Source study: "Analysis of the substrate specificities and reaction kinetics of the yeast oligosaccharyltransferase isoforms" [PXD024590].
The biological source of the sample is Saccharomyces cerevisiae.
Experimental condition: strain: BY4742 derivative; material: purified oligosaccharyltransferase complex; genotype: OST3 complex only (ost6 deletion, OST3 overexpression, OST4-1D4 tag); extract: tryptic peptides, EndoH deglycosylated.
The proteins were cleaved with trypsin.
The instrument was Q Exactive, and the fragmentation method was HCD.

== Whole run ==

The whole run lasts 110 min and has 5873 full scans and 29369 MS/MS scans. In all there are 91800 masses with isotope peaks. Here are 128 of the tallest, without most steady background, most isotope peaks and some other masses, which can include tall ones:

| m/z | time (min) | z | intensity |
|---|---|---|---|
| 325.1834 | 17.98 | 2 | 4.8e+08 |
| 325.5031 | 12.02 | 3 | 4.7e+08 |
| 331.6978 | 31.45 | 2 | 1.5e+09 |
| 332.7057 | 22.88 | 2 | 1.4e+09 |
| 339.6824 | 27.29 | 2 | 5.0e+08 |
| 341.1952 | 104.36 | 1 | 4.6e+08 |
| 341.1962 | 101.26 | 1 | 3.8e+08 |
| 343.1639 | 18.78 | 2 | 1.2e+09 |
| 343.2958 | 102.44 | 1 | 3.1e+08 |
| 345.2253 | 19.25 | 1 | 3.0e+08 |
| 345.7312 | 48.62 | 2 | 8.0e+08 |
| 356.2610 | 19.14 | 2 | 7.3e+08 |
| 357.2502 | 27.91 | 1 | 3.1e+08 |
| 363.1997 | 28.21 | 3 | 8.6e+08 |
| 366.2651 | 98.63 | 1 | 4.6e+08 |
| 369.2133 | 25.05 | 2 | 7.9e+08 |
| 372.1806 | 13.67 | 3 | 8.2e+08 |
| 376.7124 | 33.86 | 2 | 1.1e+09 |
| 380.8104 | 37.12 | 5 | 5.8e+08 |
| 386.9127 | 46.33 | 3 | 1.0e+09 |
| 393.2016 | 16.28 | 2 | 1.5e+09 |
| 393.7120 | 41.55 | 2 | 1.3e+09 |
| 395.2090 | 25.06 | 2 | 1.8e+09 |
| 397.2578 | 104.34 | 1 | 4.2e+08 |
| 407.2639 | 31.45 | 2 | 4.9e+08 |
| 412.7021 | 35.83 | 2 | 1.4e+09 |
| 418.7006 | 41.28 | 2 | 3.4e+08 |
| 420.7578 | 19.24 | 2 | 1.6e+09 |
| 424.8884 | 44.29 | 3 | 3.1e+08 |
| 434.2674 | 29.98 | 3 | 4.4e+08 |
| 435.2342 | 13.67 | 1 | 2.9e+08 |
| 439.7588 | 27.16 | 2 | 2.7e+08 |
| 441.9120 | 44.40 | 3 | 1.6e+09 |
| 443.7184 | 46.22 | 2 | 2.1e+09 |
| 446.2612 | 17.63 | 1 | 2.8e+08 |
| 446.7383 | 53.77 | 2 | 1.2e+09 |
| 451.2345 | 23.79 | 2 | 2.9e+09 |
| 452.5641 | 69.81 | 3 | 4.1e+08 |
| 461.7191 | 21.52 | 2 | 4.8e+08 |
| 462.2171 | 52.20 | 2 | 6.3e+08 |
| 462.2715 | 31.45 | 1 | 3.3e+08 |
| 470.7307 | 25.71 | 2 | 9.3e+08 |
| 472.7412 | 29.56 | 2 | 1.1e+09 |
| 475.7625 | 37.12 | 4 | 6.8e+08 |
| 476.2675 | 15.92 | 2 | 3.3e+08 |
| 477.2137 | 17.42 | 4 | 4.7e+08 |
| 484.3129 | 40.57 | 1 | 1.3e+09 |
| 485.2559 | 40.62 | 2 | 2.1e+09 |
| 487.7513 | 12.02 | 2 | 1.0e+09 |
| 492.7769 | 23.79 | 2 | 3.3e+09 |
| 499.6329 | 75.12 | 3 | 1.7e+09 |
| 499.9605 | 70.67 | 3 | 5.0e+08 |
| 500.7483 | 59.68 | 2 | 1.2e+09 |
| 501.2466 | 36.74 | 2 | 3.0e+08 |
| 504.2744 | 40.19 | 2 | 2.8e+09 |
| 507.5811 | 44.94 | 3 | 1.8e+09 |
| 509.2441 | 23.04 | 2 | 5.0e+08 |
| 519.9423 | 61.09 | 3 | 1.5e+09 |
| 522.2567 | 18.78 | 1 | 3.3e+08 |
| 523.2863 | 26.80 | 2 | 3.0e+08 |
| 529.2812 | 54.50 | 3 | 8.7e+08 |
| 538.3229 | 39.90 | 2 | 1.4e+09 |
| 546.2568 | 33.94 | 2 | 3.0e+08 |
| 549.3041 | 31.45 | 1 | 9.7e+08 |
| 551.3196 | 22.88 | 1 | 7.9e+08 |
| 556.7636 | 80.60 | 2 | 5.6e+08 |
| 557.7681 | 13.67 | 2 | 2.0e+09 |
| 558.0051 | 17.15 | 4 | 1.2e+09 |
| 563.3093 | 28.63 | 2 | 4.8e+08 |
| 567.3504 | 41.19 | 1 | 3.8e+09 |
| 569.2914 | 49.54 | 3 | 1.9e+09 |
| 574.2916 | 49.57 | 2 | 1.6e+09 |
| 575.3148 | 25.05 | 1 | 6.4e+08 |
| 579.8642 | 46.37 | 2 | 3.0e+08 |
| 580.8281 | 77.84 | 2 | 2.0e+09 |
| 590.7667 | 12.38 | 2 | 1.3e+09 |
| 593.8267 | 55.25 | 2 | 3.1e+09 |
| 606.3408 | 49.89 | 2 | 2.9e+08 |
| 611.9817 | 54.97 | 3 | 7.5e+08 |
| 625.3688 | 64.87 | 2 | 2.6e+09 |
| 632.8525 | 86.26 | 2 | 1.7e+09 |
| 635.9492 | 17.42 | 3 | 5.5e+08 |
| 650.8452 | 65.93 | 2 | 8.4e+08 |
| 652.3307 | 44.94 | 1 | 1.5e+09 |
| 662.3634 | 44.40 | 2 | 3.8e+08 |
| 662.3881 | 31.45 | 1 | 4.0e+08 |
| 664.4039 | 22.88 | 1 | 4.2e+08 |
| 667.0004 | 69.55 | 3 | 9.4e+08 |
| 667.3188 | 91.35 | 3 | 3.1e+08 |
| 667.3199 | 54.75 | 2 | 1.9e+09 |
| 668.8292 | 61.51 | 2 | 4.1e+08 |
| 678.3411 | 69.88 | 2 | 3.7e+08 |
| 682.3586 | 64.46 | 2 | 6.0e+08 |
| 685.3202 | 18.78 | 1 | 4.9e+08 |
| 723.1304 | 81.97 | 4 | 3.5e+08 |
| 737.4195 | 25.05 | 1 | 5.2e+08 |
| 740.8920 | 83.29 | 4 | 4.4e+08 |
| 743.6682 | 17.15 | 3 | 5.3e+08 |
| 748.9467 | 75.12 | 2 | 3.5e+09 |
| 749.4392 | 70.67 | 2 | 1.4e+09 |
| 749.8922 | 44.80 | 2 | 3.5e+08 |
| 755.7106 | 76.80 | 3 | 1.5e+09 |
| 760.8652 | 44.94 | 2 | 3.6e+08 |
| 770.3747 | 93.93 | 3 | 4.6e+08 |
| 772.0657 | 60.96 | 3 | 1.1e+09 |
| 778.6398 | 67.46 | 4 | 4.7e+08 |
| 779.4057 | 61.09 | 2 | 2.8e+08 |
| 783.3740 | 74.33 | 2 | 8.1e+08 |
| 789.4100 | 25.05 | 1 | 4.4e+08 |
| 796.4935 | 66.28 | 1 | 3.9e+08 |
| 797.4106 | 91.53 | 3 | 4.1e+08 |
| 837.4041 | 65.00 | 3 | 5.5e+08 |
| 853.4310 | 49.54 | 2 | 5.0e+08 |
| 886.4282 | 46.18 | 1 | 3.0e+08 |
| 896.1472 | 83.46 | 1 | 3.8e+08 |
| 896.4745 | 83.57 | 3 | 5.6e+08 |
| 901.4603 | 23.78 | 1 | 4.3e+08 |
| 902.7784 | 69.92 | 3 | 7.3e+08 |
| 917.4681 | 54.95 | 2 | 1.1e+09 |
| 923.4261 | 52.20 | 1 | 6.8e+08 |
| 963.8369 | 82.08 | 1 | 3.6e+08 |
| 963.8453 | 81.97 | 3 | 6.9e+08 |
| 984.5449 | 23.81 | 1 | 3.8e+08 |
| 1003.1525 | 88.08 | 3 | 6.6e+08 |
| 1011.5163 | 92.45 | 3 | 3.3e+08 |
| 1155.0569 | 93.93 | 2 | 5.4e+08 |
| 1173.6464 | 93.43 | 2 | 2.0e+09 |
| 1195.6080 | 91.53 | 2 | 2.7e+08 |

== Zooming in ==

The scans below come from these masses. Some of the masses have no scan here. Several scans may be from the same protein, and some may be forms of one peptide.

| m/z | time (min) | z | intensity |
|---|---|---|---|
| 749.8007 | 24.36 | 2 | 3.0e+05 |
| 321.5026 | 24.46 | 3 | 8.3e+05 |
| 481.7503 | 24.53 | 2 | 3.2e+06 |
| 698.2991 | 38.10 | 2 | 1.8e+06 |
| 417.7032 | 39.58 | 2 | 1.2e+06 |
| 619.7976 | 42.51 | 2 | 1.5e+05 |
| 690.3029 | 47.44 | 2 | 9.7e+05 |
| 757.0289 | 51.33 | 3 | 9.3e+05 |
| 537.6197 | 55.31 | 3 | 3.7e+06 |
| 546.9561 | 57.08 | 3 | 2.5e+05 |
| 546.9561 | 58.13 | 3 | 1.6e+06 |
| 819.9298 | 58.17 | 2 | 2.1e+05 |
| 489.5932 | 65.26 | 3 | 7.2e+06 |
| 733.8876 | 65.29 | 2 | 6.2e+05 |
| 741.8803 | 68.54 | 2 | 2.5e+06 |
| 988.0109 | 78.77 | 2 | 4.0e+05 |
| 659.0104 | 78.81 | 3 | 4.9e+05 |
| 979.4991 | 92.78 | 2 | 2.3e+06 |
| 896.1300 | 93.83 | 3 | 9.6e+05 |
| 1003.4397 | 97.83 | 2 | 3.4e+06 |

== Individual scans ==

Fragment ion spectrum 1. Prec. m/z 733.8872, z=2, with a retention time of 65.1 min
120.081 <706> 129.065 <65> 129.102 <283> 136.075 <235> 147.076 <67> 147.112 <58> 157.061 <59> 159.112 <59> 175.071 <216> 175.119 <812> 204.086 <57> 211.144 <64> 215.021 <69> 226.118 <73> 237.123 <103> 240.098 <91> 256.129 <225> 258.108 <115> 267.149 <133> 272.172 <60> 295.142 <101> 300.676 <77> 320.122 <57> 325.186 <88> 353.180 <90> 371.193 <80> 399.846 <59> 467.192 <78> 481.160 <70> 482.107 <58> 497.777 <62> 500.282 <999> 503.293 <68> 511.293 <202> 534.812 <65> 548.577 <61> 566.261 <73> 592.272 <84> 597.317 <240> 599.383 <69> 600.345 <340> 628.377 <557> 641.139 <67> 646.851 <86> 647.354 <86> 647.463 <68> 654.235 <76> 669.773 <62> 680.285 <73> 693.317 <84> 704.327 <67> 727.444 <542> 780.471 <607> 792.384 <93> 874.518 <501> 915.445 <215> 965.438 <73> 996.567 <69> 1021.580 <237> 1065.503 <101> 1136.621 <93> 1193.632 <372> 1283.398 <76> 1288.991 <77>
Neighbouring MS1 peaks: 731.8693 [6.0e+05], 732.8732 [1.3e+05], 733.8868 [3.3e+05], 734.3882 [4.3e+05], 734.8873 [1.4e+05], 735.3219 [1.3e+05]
Fragment annotation: 175.119 (y1 +R) | 500.282 (y4 +PLD) | 628.377 (y5 +K) | 727.444 (y6 +V) | 874.518 (y7 +F) | 1021.580 (y8 +F) | 511.293 (y8 2+) | 1193.632 (y10 +GD) | 597.317 (y10 2+) | 646.851 (y11 2+ +V) | 175.071 (b2 +SS) | 157.061 (b2-H2O) | 256.129 (b3-H2O) | 147.076 (a2) | 211.144 (internal-PL) | 267.149 (internal-FF-CO) | 295.142 (internal-FF) | 320.122 (internal-GDF) | 467.192 (internal-GDFF) | 120.081 (Imm-F) | 647.354 (y11 2+ 13C)
Assignment: SSVGDFFVKPLDR
Estimated confidence: 0.99
Source protein: Endoplasmic reticulum mannosyl-oligosaccharide 1,2-alpha-mannosidase (MNS1, P32906)

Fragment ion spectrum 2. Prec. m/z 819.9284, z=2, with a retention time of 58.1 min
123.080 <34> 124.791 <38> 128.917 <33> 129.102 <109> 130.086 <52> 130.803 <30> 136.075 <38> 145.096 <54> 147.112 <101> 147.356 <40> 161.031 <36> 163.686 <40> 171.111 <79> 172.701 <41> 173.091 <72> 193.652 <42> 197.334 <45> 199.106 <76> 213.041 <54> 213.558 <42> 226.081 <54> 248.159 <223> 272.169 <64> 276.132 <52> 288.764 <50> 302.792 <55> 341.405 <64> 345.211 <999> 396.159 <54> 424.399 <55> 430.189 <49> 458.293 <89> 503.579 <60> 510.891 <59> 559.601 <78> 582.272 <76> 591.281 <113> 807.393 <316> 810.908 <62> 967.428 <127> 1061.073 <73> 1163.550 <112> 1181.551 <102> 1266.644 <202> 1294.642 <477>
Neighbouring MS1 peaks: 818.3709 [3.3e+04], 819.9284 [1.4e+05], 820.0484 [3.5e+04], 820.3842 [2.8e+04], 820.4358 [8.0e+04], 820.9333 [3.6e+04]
Fragment annotation: 147.112 (y1 +K) | 248.159 (y2 +T) | 345.211 (y3 +P) | 458.293 (y4 +L) | 807.393 (b7) | 967.428 (b8 +C(cam)) | 1181.551 (b10 +IT) | 591.281 (b10 2+) | 1294.642 (b11 +L) | 129.102 (y1-H2O) | 130.086 (y1-NH3) | 1163.550 (b10-H2O) | 582.272 (b10-H2O 2+) | 1266.644 (a11) | 171.111 (internal-PT-CO) | 199.106 (internal-PT)
Assignment: RFTSLSDC(cam)ITLPTK
Estimated confidence: 0.90
Source protein: Endoplasmic reticulum mannosyl-oligosaccharide 1,2-alpha-mannosidase (MNS1, P32906)

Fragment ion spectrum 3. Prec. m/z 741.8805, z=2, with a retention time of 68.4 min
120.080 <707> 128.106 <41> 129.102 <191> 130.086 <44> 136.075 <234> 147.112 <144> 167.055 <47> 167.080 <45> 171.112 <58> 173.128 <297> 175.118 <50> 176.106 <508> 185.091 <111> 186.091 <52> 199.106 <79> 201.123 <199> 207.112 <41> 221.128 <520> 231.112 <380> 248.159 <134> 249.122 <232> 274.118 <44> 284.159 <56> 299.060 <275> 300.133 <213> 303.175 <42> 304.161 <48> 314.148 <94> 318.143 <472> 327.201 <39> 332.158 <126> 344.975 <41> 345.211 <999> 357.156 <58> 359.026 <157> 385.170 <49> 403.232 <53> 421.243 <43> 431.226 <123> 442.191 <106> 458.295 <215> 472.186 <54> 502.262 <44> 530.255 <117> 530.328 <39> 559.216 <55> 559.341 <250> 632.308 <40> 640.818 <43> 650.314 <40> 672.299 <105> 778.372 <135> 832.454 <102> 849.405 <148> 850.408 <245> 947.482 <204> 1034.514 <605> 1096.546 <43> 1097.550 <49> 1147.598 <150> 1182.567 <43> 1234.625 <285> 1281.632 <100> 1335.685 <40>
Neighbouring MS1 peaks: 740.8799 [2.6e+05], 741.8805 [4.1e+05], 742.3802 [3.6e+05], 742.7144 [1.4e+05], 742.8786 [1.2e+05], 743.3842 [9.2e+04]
Compared with scan 2, the neutral mass is about 156.10 Da lighter. Shared peaks include scan 2's y1, y2, y3 and y4.
Fragment annotation: 147.112 (y1 +K) | 248.159 (y2 +T) | 345.211 (y3 +P) | 458.295 (y4 +L) | 559.341 (y5 +T) | 832.454 (y7 +C(cam)I) | 947.482 (y8 +D) | 1034.514 (y9 +S) | 1147.598 (y10 +L) | 1234.625 (y11 +S) | 1335.685 (y12 +T) | 249.122 (b2 +FT) | 129.102 (y1-H2O) | 130.086 (y1-NH3) | 327.201 (y3-H2O) | 231.112 (b2-H2O) | 318.143 (b3-H2O) | 431.226 (b4-H2O) | 221.128 (a2) | 171.112 (internal-PT-CO) | 173.128 (internal-SL-CO) | 199.106 (internal-PT) | 201.123 (internal-SL) | 274.118 (internal-C(cam)I) | 120.080 (Imm-F)
Assignment: FTSLSDC(cam)ITLPTK
Estimated confidence: 0.99
Source protein: Endoplasmic reticulum mannosyl-oligosaccharide 1,2-alpha-mannosidase (MNS1, P32906)

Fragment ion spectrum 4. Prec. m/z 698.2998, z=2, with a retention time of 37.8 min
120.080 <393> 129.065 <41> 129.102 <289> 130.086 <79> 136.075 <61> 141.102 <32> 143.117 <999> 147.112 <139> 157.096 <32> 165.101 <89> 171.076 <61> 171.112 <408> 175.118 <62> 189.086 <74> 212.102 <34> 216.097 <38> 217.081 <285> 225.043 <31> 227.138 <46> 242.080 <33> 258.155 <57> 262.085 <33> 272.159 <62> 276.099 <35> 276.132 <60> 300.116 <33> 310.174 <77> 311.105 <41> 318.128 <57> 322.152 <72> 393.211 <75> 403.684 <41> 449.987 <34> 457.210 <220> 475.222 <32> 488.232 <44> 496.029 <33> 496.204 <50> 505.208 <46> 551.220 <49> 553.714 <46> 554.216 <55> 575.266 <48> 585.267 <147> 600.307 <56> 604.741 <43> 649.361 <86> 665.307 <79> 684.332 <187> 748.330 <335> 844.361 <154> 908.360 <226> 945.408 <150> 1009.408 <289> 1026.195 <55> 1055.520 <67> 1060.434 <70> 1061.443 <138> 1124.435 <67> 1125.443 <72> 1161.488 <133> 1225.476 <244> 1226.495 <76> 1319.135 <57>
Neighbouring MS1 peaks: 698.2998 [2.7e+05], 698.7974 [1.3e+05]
Fragment annotation: 147.112 (y1 +K) | 310.174 (y2 +Y) | 457.210 (y3 +M(ox)) | 585.267 (y4 +Q) | 748.330 (y5 +Y) | 908.360 (y6 +C(cam)) | 1009.408 (y7 +T) | 505.208 (y7 2+) | 1124.435 (y8 +D) | 1225.476 (y9 +T) | 171.112 (b2 +GI) | 272.159 (b3 +T) | 488.232 (b5 +DT) | 129.102 (y1-H2O) | 130.086 (y1-NH3) | 393.211 (y3-CH4SO) | 684.332 (y5-CH4SO) | 844.361 (y6-CH4SO) | 945.408 (y7-CH4SO) | 496.204 (y7-H2O 2+) | 1060.434 (y8-CH4SO) | 553.714 (y8-H2O 2+) | 1161.488 (y9-CH4SO) | 143.117 (a2) | 189.086 (internal-TD-CO) | 217.081 (internal-TD) | 262.085 (internal-TC(cam)) | 276.099 (internal-QM(ox)) | 300.116 (internal-TDT-H2O) | 311.105 (internal-M(ox)Y) | 318.128 (internal-TDT) | 136.075 (Imm-Y) | 554.216 (y8-H2O 2+ 13C) | 1125.443 (y8 13C)
Assignment: GITDTC(cam)YQM(ox)YK
Estimated confidence: 0.99
Source protein: Endoplasmic reticulum mannosyl-oligosaccharide 1,2-alpha-mannosidase (MNS1, P32906)

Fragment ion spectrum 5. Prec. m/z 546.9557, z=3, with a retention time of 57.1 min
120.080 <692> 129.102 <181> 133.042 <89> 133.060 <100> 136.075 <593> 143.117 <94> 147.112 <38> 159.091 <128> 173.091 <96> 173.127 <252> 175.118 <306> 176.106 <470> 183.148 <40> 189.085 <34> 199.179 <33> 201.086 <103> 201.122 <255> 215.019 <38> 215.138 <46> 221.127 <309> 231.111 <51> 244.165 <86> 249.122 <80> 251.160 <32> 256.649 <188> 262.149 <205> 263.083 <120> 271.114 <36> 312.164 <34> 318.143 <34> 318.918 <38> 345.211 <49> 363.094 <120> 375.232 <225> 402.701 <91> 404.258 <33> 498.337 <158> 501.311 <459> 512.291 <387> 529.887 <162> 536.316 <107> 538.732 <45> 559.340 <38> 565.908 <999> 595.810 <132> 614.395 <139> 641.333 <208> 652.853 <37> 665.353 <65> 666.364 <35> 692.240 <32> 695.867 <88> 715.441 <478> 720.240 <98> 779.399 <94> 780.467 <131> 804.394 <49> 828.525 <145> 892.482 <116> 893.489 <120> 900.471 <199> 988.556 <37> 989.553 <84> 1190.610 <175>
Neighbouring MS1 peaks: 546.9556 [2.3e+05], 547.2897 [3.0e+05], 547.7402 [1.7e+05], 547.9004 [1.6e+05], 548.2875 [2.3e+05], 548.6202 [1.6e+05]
Against scan 3, this peptide measures about 156.10 Da heavier. Recurring here: scan 3's b2 and y1. Shifted by that mass: scan 3's y2 to 404.258 (y3 here), y3 to 501.311 (y4 here), y4 to 614.395 (y5 here), y5 to 715.441 (y6 here), y7 to 988.556 (y8 here).
Fragment annotation: 147.112 (y1 +K) | 404.258 (y3 +T(fo)K) | 501.311 (y4 +P) | 251.160 (y4 2+) | 614.395 (y5 +L) | 715.441 (y6 +T) | 828.525 (y7 +I) | 988.556 (y8 +C(cam)) | 1190.610 (y10 +SD) | 595.810 (y10 2+) | 695.867 (y12 2+ +SL) | 249.122 (b2 +FT) | 129.102 (y1-H2O) | 231.111 (b2-H2O) | 318.143 (b3-H2O) | 221.127 (a2) | 120.080 (Imm-F)
Assignment: FTSLSDC(cam)ITLPT(fo)KK
Estimated confidence: 0.75
Not ruled out: FTSLSDC(cam)ITLPTK(fo)K, 0.15
Source protein: Endoplasmic reticulum mannosyl-oligosaccharide 1,2-alpha-mannosidase (MNS1, P32906)

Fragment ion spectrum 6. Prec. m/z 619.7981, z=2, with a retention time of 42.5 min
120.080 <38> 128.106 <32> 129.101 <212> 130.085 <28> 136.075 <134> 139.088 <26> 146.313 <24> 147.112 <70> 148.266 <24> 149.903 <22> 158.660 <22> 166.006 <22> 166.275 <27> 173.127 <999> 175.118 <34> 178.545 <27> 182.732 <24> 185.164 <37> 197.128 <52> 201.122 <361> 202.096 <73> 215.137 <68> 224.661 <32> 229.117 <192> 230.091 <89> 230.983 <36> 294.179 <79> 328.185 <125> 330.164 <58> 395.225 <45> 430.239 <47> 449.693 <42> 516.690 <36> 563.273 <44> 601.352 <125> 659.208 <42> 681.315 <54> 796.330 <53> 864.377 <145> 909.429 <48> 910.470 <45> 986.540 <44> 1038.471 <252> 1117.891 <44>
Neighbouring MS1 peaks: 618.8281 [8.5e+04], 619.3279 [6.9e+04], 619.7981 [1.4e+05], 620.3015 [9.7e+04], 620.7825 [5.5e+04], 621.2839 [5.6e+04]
Fragment annotation: 147.112 (y1 +K) | 294.179 (y2 +F) | 395.225 (y3 +T) | 681.315 (y6 +NGD) | 909.429 (y8 +LD) | 1038.471 (y9 +E) | 201.122 (b2 +TV) | 330.164 (b3 +E) | 129.101 (y1-H2O) | 130.085 (y1-NH3) | 173.127 (a2) | 229.117 (internal-VE) | 120.080 (Imm-F)
Assignment: TVELDNGDTFK
Estimated confidence: 0.99
Source protein: Dipeptidyl aminopeptidase A (STE13, P33894)

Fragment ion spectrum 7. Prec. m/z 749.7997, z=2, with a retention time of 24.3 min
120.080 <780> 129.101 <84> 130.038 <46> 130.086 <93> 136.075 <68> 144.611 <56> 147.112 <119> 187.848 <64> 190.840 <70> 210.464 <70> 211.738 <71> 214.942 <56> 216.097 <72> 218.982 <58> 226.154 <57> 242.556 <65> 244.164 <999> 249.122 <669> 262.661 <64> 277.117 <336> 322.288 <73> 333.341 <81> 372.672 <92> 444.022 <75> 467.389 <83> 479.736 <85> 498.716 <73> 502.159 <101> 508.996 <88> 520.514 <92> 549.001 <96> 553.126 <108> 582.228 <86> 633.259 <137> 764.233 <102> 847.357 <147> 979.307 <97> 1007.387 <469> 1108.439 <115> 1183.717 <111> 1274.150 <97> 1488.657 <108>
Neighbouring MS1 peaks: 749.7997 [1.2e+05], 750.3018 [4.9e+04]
Fragment annotation: 147.112 (y1 +K) | 244.164 (y2 +P) | 633.259 (y5 +C(cam)ND) | 847.357 (y7 +VD) | 1007.387 (y8 +C(cam)) | 1108.439 (y9 +T) | 277.117 (b2 +FE) | 129.101 (y1-H2O) | 130.086 (y1-NH3) | 226.154 (y2-H2O) | 249.122 (a2) | 216.097 (internal-NT) | 120.080 (Imm-F)
Assignment: FENTC(cam)VDC(cam)NDPK
Estimated confidence: 0.99
Source protein: Endoplasmic reticulum mannosyl-oligosaccharide 1,2-alpha-mannosidase (MNS1, P32906)

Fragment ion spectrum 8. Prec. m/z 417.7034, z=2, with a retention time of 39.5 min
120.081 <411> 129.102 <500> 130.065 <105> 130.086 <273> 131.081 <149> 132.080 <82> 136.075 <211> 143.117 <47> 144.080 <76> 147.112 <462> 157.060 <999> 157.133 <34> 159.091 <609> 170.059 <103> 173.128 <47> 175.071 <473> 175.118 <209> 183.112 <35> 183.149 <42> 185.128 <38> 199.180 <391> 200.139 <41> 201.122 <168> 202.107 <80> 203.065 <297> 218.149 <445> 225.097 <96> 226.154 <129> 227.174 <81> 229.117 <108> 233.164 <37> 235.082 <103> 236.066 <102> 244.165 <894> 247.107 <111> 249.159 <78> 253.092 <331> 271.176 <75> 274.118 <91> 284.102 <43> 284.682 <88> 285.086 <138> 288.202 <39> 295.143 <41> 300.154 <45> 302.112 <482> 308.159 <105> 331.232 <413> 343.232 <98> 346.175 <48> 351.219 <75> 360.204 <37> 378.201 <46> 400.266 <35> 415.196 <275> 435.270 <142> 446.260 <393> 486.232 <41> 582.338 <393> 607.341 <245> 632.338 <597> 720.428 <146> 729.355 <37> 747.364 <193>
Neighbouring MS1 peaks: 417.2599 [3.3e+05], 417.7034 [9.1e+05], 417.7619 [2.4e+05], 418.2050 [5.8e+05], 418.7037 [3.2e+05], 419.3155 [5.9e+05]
Fragment annotation: 147.112 (y1 +K) | 218.149 (y2 +A) | 331.232 (y3 +L) | 446.260 (y4 +D) | 632.338 (y5 +W) | 747.364 (y6 +D) | 203.065 (b2 +SD) | 129.102 (y1-H2O) | 130.086 (y1-NH3) | 200.139 (y2-H2O) | 201.122 (y2-NH3) | 308.159 (y5-NH3 2+) | 729.355 (y6-H2O) | 175.071 (a2) | 300.154 (internal-DLA) | 415.196 (internal-WDL) | 486.232 (internal-WDLA) | 159.091 (Imm-W)
Assignment: SDWDLAK
Estimated confidence: 0.99
Source protein: Endoplasmic reticulum mannosyl-oligosaccharide 1,2-alpha-mannosidase (MNS1, P32906)

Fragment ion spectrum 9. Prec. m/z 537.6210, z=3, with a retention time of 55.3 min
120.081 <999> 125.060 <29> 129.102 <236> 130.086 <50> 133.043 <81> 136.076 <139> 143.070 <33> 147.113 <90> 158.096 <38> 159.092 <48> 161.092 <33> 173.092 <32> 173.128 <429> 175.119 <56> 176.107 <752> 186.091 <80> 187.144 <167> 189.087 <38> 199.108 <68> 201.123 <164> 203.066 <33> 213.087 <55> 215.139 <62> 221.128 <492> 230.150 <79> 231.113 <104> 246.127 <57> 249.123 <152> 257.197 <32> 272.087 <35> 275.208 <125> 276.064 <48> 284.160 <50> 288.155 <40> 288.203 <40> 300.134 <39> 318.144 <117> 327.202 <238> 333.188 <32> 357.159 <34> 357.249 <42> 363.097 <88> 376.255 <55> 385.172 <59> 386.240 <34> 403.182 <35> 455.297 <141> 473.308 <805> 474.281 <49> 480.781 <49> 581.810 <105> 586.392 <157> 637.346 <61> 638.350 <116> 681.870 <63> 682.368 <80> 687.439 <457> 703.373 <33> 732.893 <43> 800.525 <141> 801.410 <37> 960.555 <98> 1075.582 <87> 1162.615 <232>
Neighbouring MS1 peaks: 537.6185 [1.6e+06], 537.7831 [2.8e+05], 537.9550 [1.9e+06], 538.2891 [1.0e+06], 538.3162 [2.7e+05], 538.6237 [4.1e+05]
Compared with scan 3, this peptide measures about 128.09 Da heavier. Recurring here: scan 3's b2 and y1. Moved by the same mass: scan 3's y2 to 376.255 (y3 here), y3 to 473.308 (y4 here), y4 to 586.392 (y5 here), y5 to 687.439 (y6 here), y7 to 960.555 (y8 here).
Fragment annotation: 147.113 (y1 +K) | 275.208 (y2 +K) | 376.255 (y3 +T) | 473.308 (y4 +P) | 586.392 (y5 +L) | 687.439 (y6 +T) | 800.525 (y7 +I) | 960.555 (y8 +C(cam)) | 480.781 (y8 2+) | 1075.582 (y9 +D) | 1162.615 (y10 +S) | 581.810 (y10 2+) | 638.350 (y11 2+ +L) | 681.870 (y12 2+ +S) | 249.123 (b2 +FT) | 129.102 (y1-H2O) | 130.086 (y1-NH3) | 257.197 (y2-H2O) | 455.297 (y4-H2O) | 231.113 (b2-H2O) | 318.144 (b3-H2O) | 221.128 (a2) | 161.092 (internal-TS-CO) | 173.128 (internal-SL-CO) | 187.144 (internal-IT-CO) | 189.087 (internal-TS) | 199.108 (internal-PT) | 201.123 (internal-SL) | 203.066 (internal-SD) | 215.139 (internal-IT) | 230.150 (internal-TK) | 276.064 (internal-DC(cam)) | 288.155 (internal-SLS) | 327.202 (internal-PTK) | 363.097 (internal-SDC(cam)) | 403.182 (internal-SLSD) | 120.081 (Imm-F) | 133.043 (Imm-C(cam)) | 682.368 (y12 2+ 13C)
Assignment: FTSLSDC(cam)ITLPTKK
Estimated confidence: 0.99
Source protein: Endoplasmic reticulum mannosyl-oligosaccharide 1,2-alpha-mannosidase (MNS1, P32906)

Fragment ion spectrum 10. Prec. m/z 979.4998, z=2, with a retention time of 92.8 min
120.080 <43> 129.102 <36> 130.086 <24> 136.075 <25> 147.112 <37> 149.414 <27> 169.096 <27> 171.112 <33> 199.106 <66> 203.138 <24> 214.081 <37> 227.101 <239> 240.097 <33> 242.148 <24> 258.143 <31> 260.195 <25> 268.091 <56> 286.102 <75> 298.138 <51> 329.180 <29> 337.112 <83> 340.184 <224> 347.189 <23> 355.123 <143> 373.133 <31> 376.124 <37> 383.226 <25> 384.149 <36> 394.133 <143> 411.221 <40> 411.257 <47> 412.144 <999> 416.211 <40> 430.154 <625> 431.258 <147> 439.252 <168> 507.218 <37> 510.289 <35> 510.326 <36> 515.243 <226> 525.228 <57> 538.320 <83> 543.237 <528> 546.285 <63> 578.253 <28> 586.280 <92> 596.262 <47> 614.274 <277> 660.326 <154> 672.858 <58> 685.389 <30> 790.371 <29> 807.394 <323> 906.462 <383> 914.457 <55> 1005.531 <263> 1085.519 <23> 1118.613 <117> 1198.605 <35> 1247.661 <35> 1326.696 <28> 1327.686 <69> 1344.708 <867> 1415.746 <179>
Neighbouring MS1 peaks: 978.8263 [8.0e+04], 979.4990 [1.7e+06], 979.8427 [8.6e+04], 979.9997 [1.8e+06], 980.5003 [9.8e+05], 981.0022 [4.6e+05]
Fragment annotation: 147.112 (y1 +K) | 260.195 (y2 +I) | 431.258 (y4 +GN) | 546.285 (y5 +D) | 660.326 (y6 +N) | 807.394 (y7 +F) | 906.462 (y8 +V) | 1005.531 (y9 +V) | 1118.613 (y10 +I) | 1247.661 (y11 +E) | 1344.708 (y12 +P) | 672.858 (y12 2+) | 1415.746 (y13 +A) | 286.102 (b3 +(pyro)-QSS) | 373.133 (b4 +S) | 430.154 (b5 +G) | 543.237 (b6 +L) | 614.274 (b7 +A) | 129.102 (y1-H2O) | 130.086 (y1-NH3) | 790.371 (y7-NH3) | 1326.696 (y12-H2O) | 1327.686 (y12-NH3) | 268.091 (b3-H2O) | 355.123 (b4-H2O) | 412.144 (b5-H2O) | 525.228 (b6-H2O) | 596.262 (b7-H2O) | 515.243 (a6) | 586.280 (a7) | 169.096 (internal-AP) | 171.112 (internal-GL) | 199.106 (internal-PE-CO) | 227.101 (internal-PE) | 242.148 (internal-GLA) | 258.143 (internal-SGL) | 298.138 (internal-APE) | 329.180 (internal-SGLA) | 340.184 (internal-PEI) | 411.221 (internal-LAPE) | 439.252 (internal-PEIV) | 538.320 (internal-PEIVV) | 685.389 (internal-PEIVVF) | 120.080 (Imm-F)
Assignment: (pyro)-QSSSGLAPEIVVFNDGNIK
Estimated confidence: 0.99
Source protein: Endoplasmic reticulum mannosyl-oligosaccharide 1,2-alpha-mannosidase (MNS1, P32906)

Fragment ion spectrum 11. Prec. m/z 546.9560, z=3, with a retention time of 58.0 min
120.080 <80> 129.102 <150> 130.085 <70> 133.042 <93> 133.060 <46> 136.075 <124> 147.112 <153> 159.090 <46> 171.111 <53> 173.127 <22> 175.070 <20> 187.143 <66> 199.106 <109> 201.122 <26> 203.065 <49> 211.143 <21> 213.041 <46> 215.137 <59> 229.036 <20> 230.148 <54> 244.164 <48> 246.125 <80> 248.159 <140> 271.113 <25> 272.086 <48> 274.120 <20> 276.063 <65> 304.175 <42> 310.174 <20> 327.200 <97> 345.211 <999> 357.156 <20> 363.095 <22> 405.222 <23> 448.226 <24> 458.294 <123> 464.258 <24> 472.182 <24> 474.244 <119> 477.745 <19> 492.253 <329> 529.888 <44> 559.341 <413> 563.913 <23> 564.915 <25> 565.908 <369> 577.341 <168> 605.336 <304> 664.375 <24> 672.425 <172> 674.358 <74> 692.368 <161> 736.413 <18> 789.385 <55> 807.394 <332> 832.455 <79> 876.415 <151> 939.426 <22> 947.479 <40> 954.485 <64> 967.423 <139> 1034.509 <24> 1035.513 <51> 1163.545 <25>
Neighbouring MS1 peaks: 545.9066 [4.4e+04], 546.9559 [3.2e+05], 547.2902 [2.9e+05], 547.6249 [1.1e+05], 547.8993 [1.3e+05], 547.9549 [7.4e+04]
The same neutral mass as scan 2, at another charge and at about the same time. Recurring here: scan 2's b7, b8, y1, y2, y3 and y4.
Fragment annotation: 147.112 (y1 +K) | 248.159 (y2 +T) | 345.211 (y3 +P) | 458.294 (y4 +L) | 559.341 (y5 +T) | 672.425 (y6 +I) | 832.455 (y7 +C(cam)) | 947.479 (y8 +D) | 474.244 (y8 2+) | 1034.509 (y9 +S) | 304.175 (b2 +RF) | 405.222 (b3 +T) | 492.253 (b4 +S) | 605.336 (b5 +L) | 692.368 (b6 +S) | 807.394 (b7 +D) | 967.423 (b8 +C(cam)) | 129.102 (y1-H2O) | 130.085 (y1-NH3) | 230.148 (y2-H2O) | 327.200 (y3-H2O) | 674.358 (b6-H2O) | 789.385 (b7-H2O) | 1163.545 (b10-H2O) | 464.258 (a4) | 577.341 (a5) | 664.375 (a6) | 939.426 (a8) | 171.111 (internal-PT-CO) | 173.127 (internal-SL-CO) | 175.070 (internal-SD-CO) | 187.143 (internal-IT-CO) | 199.106 (internal-PT) | 201.122 (internal-SL) | 203.065 (internal-SD) | 211.143 (internal-LP) | 215.137 (internal-IT) | 246.125 (internal-C(cam)I-CO) | 274.120 (internal-C(cam)I) | 276.063 (internal-DC(cam)) | 363.095 (internal-SDC(cam)) | 120.080 (Imm-F) | 133.042 (Imm-C(cam))
Assignment: RFTSLSDC(cam)ITLPTK
Estimated confidence: 0.99
Source protein: Endoplasmic reticulum mannosyl-oligosaccharide 1,2-alpha-mannosidase (MNS1, P32906)

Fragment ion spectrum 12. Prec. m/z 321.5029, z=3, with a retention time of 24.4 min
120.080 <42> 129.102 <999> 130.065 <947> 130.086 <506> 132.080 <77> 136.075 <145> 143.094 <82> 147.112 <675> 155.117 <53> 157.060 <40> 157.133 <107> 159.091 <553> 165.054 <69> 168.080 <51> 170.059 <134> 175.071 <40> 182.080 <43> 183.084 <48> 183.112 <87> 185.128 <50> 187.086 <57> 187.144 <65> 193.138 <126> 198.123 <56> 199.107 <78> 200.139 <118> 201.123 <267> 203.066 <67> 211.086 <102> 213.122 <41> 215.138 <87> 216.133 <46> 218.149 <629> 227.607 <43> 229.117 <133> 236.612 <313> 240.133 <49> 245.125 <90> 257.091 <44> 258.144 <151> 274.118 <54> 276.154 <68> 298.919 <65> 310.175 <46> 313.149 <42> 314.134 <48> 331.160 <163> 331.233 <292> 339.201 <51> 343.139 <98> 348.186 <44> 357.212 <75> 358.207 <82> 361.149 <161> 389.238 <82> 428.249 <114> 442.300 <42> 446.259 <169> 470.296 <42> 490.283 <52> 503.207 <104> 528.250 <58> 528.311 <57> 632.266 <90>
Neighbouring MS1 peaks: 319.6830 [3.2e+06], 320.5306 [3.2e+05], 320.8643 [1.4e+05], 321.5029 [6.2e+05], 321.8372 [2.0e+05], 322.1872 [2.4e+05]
Against scan 8, this peptide measures about 128.09 Da heavier. Recurring here: scan 8's y1, y2, y3 and y4. Shifted by that mass: that scan's b2 to 331.160 (b3 here).
Fragment annotation: 147.112 (y1 +K) | 218.149 (y2 +A) | 331.233 (y3 +L) | 446.259 (y4 +D) | 216.133 (b2 +KS) | 331.160 (b3 +D) | 632.266 (b5 +WD) | 129.102 (y1-H2O) | 130.086 (y1-NH3) | 200.139 (y2-H2O) | 201.123 (y2-NH3) | 428.249 (y4-H2O) | 198.123 (b2-H2O) | 199.107 (b2-NH3) | 313.149 (b3-H2O) | 314.134 (b3-NH3) | 159.091 (Imm-W)
Assignment: KSDWDLAK
Estimated confidence: 0.99
Source protein: Endoplasmic reticulum mannosyl-oligosaccharide 1,2-alpha-mannosidase (MNS1, P32906)

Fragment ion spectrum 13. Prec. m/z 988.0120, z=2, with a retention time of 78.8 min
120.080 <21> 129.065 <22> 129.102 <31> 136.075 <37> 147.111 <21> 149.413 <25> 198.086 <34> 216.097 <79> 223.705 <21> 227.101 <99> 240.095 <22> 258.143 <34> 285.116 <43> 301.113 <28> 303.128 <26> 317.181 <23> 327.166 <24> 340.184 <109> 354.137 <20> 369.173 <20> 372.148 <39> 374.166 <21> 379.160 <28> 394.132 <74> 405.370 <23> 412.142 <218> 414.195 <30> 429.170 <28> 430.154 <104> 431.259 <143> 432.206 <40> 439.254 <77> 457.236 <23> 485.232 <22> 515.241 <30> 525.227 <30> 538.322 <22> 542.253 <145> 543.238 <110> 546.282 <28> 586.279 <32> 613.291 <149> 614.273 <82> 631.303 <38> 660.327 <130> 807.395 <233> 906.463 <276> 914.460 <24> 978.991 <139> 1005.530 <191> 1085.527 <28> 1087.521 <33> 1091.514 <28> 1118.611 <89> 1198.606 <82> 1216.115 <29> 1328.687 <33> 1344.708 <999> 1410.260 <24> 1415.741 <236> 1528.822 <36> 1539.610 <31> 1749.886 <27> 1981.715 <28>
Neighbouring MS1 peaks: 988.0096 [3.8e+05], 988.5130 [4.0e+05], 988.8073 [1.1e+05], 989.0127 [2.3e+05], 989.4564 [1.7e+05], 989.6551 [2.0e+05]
Against scan 10, the neutral mass is about 17.02 Da heavier. Recurring here: that scan's y5, y6, y7, y8, y9, y10, y12 and y13. Moved by the same mass: that scan's b3 to 303.128, b7 to 631.303.
Fragment annotation: 147.111 (y1 +K) | 431.259 (y4 +GNI) | 546.282 (y5 +D) | 660.327 (y6 +N) | 807.395 (y7 +F) | 906.463 (y8 +V) | 1005.530 (y9 +V) | 1118.611 (y10 +I) | 1344.708 (y12 +PE) | 1415.741 (y13 +A) | 1528.822 (y14 +L) | 216.097 (b2 +QS) | 303.128 (b3 +S) | 631.303 (b7) | 129.102 (y1-H2O) | 198.086 (b2-H2O) | 285.116 (b3-H2O) | 372.148 (b4-H2O) | 429.170 (b5-H2O) | 430.154 (b5-NH3) | 542.253 (b6-H2O) | 543.238 (b6-NH3) | 613.291 (b7-H2O) | 614.273 (b7-NH3) | 978.991 (prec-H2O 2+) | 227.101 (internal-PE) | 258.143 (internal-SGL) | 340.184 (internal-PEI) | 439.254 (internal-PEIV) | 538.322 (internal-PEIVV) | 120.080 (Imm-F)
Assignment: QSSSGLAPEIVVFNDGNIK
Estimated confidence: 0.99
Source protein: Endoplasmic reticulum mannosyl-oligosaccharide 1,2-alpha-mannosidase (MNS1, P32906)

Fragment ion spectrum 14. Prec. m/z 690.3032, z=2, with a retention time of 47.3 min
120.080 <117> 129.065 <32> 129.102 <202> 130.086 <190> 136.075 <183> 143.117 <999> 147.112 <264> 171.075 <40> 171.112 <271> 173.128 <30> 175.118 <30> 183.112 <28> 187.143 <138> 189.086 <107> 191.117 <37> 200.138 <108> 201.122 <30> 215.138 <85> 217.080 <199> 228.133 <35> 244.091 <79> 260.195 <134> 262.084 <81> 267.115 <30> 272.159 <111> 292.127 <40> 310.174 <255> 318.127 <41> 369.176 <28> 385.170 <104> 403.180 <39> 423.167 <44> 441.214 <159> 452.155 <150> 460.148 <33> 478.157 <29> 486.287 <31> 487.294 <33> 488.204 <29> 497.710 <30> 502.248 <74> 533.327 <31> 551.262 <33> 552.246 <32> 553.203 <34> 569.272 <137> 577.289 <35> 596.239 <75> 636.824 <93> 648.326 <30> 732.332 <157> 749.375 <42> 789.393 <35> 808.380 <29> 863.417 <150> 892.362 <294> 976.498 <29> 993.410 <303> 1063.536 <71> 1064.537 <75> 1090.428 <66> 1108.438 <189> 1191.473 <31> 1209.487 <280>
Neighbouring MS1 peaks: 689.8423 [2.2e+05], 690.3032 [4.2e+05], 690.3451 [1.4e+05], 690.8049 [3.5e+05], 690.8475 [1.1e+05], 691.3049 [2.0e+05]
Against scan 4, this peptide measures about 15.99 Da lighter. Recurring here: scan 4's b2, b3, y1 and y2. Moved by the same mass: that scan's y3 to 441.214, y4 to 569.272, y5 to 732.332, y6 to 892.362, y7 to 993.410.
Fragment annotation: 147.112 (y1 +K) | 310.174 (y2 +Y) | 441.214 (y3 +M) | 569.272 (y4 +Q) | 732.332 (y5 +Y) | 892.362 (y6 +C(cam)) | 993.410 (y7 +T) | 1108.438 (y8 +D) | 1209.487 (y9 +T) | 171.112 (b2 +GI) | 272.159 (b3 +T) | 129.102 (y1-H2O) | 130.086 (y1-NH3) | 551.262 (y4-H2O) | 552.246 (y4-NH3) | 488.204 (y7-H2O 2+) | 1090.428 (y8-H2O) | 1191.473 (y9-H2O) | 596.239 (y9-H2O 2+) | 369.176 (b4-H2O) | 143.117 (a2) | 187.143 (internal-IT-CO) | 189.086 (internal-TD-CO) | 215.138 (internal-IT) | 217.080 (internal-TD) | 262.084 (internal-TC(cam)) | 292.127 (internal-YQ) | 318.127 (internal-TDT) | 423.167 (internal-YQM) | 452.155 (internal-C(cam)YQ) | 478.157 (internal-TDTC(cam)) | 553.203 (internal-TC(cam)YQ) | 136.075 (Imm-Y)
Assignment: GITDTC(cam)YQMYK
Estimated confidence: 0.99
Source protein: Endoplasmic reticulum mannosyl-oligosaccharide 1,2-alpha-mannosidase (MNS1, P32906)
Looks chimeric with: SDISINTASDSIR, charge 2, m/z 689.84; its peaks: 175.118 (y1) | 403.180 (b4) | 577.289 (y5) | 648.326 (y6) | 749.375 (y7) | 863.417 (y8) | 976.498 (y9) | 1063.536 (y10)

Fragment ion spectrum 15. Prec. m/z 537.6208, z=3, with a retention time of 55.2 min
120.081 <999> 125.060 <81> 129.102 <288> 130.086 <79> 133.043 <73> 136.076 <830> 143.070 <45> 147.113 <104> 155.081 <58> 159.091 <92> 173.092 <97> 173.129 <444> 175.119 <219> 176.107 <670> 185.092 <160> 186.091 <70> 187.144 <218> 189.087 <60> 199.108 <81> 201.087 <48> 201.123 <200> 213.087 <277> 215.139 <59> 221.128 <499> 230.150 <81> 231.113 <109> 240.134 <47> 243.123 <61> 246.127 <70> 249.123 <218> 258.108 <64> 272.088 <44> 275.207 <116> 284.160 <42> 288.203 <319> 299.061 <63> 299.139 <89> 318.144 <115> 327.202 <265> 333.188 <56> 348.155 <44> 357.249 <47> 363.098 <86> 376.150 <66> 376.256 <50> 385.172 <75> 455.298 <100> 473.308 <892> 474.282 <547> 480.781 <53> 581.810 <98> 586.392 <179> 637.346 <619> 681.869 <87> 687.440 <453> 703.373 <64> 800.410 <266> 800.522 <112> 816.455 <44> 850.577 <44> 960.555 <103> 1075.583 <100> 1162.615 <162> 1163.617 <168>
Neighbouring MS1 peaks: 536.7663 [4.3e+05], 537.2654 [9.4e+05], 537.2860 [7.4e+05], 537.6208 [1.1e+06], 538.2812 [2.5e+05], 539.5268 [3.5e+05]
Same precursor as scan 9 and at about the same time. Recurring here: that scan's y6, y7, y8, y8 2+, y9, y10, y10 2+ and y12 2+.
Fragment annotation: 147.113 (y1 +K) | 275.207 (y2 +K) | 376.256 (y3 +T) | 473.308 (y4 +P) | 586.392 (y5 +L) | 687.440 (y6 +T) | 800.522 (y7 +I) | 960.555 (y8 +C(cam)) | 480.781 (y8 2+) | 1075.583 (y9 +D) | 1162.615 (y10 +S) | 581.810 (y10 2+) | 681.869 (y12 2+ +SL) | 249.123 (b2 +FT) | 129.102 (y1-H2O) | 130.086 (y1-NH3) | 455.298 (y4-H2O) | 231.113 (b2-H2O) | 318.144 (b3-H2O) | 221.128 (a2) | 327.202 (internal-PTK) | 363.098 (internal-SDC(cam)) | 120.081 (Imm-F) | 133.043 (Imm-C(cam)) | 1163.617 (y10 13C)
Assignment: FTSLSDC(cam)ITLPTKK
Estimated confidence: 0.99
Source protein: Endoplasmic reticulum mannosyl-oligosaccharide 1,2-alpha-mannosidase (MNS1, P32906)

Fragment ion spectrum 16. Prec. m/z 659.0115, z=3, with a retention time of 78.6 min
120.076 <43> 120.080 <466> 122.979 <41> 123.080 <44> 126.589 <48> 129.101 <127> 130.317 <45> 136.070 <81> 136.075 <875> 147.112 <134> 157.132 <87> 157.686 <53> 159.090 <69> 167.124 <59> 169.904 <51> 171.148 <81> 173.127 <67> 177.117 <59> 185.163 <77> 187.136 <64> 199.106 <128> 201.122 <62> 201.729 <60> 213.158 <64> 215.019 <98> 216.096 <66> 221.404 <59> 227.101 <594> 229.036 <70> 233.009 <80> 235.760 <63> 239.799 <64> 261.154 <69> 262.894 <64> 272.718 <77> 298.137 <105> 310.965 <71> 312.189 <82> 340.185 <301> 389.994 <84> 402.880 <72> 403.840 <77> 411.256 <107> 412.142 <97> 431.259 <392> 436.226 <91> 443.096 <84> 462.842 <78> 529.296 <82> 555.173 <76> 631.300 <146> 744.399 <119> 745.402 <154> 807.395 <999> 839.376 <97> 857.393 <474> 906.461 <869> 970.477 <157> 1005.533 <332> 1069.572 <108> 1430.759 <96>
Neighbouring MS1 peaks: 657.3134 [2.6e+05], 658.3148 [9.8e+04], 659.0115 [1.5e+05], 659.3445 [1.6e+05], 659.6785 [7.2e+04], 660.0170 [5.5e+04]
The same neutral mass as scan 13, in a different charge state and at about the same time. The peaks in common include scan 13's b2, b7, y1, y4, y7, y8 and y9.
Fragment annotation: 147.112 (y1 +K) | 431.259 (y4 +GNI) | 807.395 (y7 +FND) | 906.461 (y8 +V) | 1005.533 (y9 +V) | 216.096 (b2 +QS) | 631.300 (b7) | 857.393 (b9 +PE) | 970.477 (b10 +I) | 129.101 (y1-H2O) | 839.376 (b9-H2O) | 185.163 (internal-IV-CO) | 199.106 (internal-PE-CO) | 213.158 (internal-IV) | 227.101 (internal-PE) | 298.137 (internal-APE) | 340.185 (internal-PEI) | 120.080 (Imm-F)
Assignment: QSSSGLAPEIVVFNDGNIK
Estimated confidence: 0.90
Source protein: Endoplasmic reticulum mannosyl-oligosaccharide 1,2-alpha-mannosidase (MNS1, P32906)

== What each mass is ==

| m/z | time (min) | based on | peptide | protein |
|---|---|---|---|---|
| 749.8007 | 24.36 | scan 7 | FENTC(cam)VDC(cam)NDPK | MNS1 |
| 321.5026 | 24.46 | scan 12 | KSDWDLAK | MNS1 |
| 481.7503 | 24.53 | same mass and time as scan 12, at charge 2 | KSDWDLAK | MNS1 |
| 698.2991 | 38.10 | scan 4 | GITDTC(cam)YQM(ox)YK | MNS1 |
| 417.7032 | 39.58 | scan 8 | SDWDLAK | MNS1 |
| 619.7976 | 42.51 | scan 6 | TVELDNGDTFK | STE13 |
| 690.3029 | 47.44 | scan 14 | GITDTC(cam)YQMYK | MNS1 |
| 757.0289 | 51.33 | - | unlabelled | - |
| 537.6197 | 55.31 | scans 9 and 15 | FTSLSDC(cam)ITLPTKK | MNS1 |
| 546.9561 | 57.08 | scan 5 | FTSLSDC(cam)ITLPT(fo)KK (site uncertain) | MNS1 |
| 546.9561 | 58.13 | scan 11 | RFTSLSDC(cam)ITLPTK | MNS1 |
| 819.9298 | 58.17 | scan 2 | RFTSLSDC(cam)ITLPTK | MNS1 |
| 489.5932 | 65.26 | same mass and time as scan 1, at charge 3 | SSVGDFFVKPLDR | MNS1 |
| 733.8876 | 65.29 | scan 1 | SSVGDFFVKPLDR | MNS1 |
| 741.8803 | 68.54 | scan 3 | FTSLSDC(cam)ITLPTK | MNS1 |
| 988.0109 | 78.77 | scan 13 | QSSSGLAPEIVVFNDGNIK | MNS1 |
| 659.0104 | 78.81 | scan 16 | QSSSGLAPEIVVFNDGNIK | MNS1 |
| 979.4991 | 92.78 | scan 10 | (pyro)-QSSSGLAPEIVVFNDGNIK | MNS1 |
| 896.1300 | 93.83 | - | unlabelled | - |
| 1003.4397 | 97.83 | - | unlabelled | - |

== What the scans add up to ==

- Scans 1, 2, 3, 4, 5, 7, 8, 9, 10, 11, 12, 13, 14, 15 and 16: 9 peptides of Endoplasmic reticulum mannosyl-oligosaccharide 1,2-alpha-mannosidase (MNS1, P32906). These scans cover residues 372-409, 416-428, 464-475 and 478-492 of its 549 residues.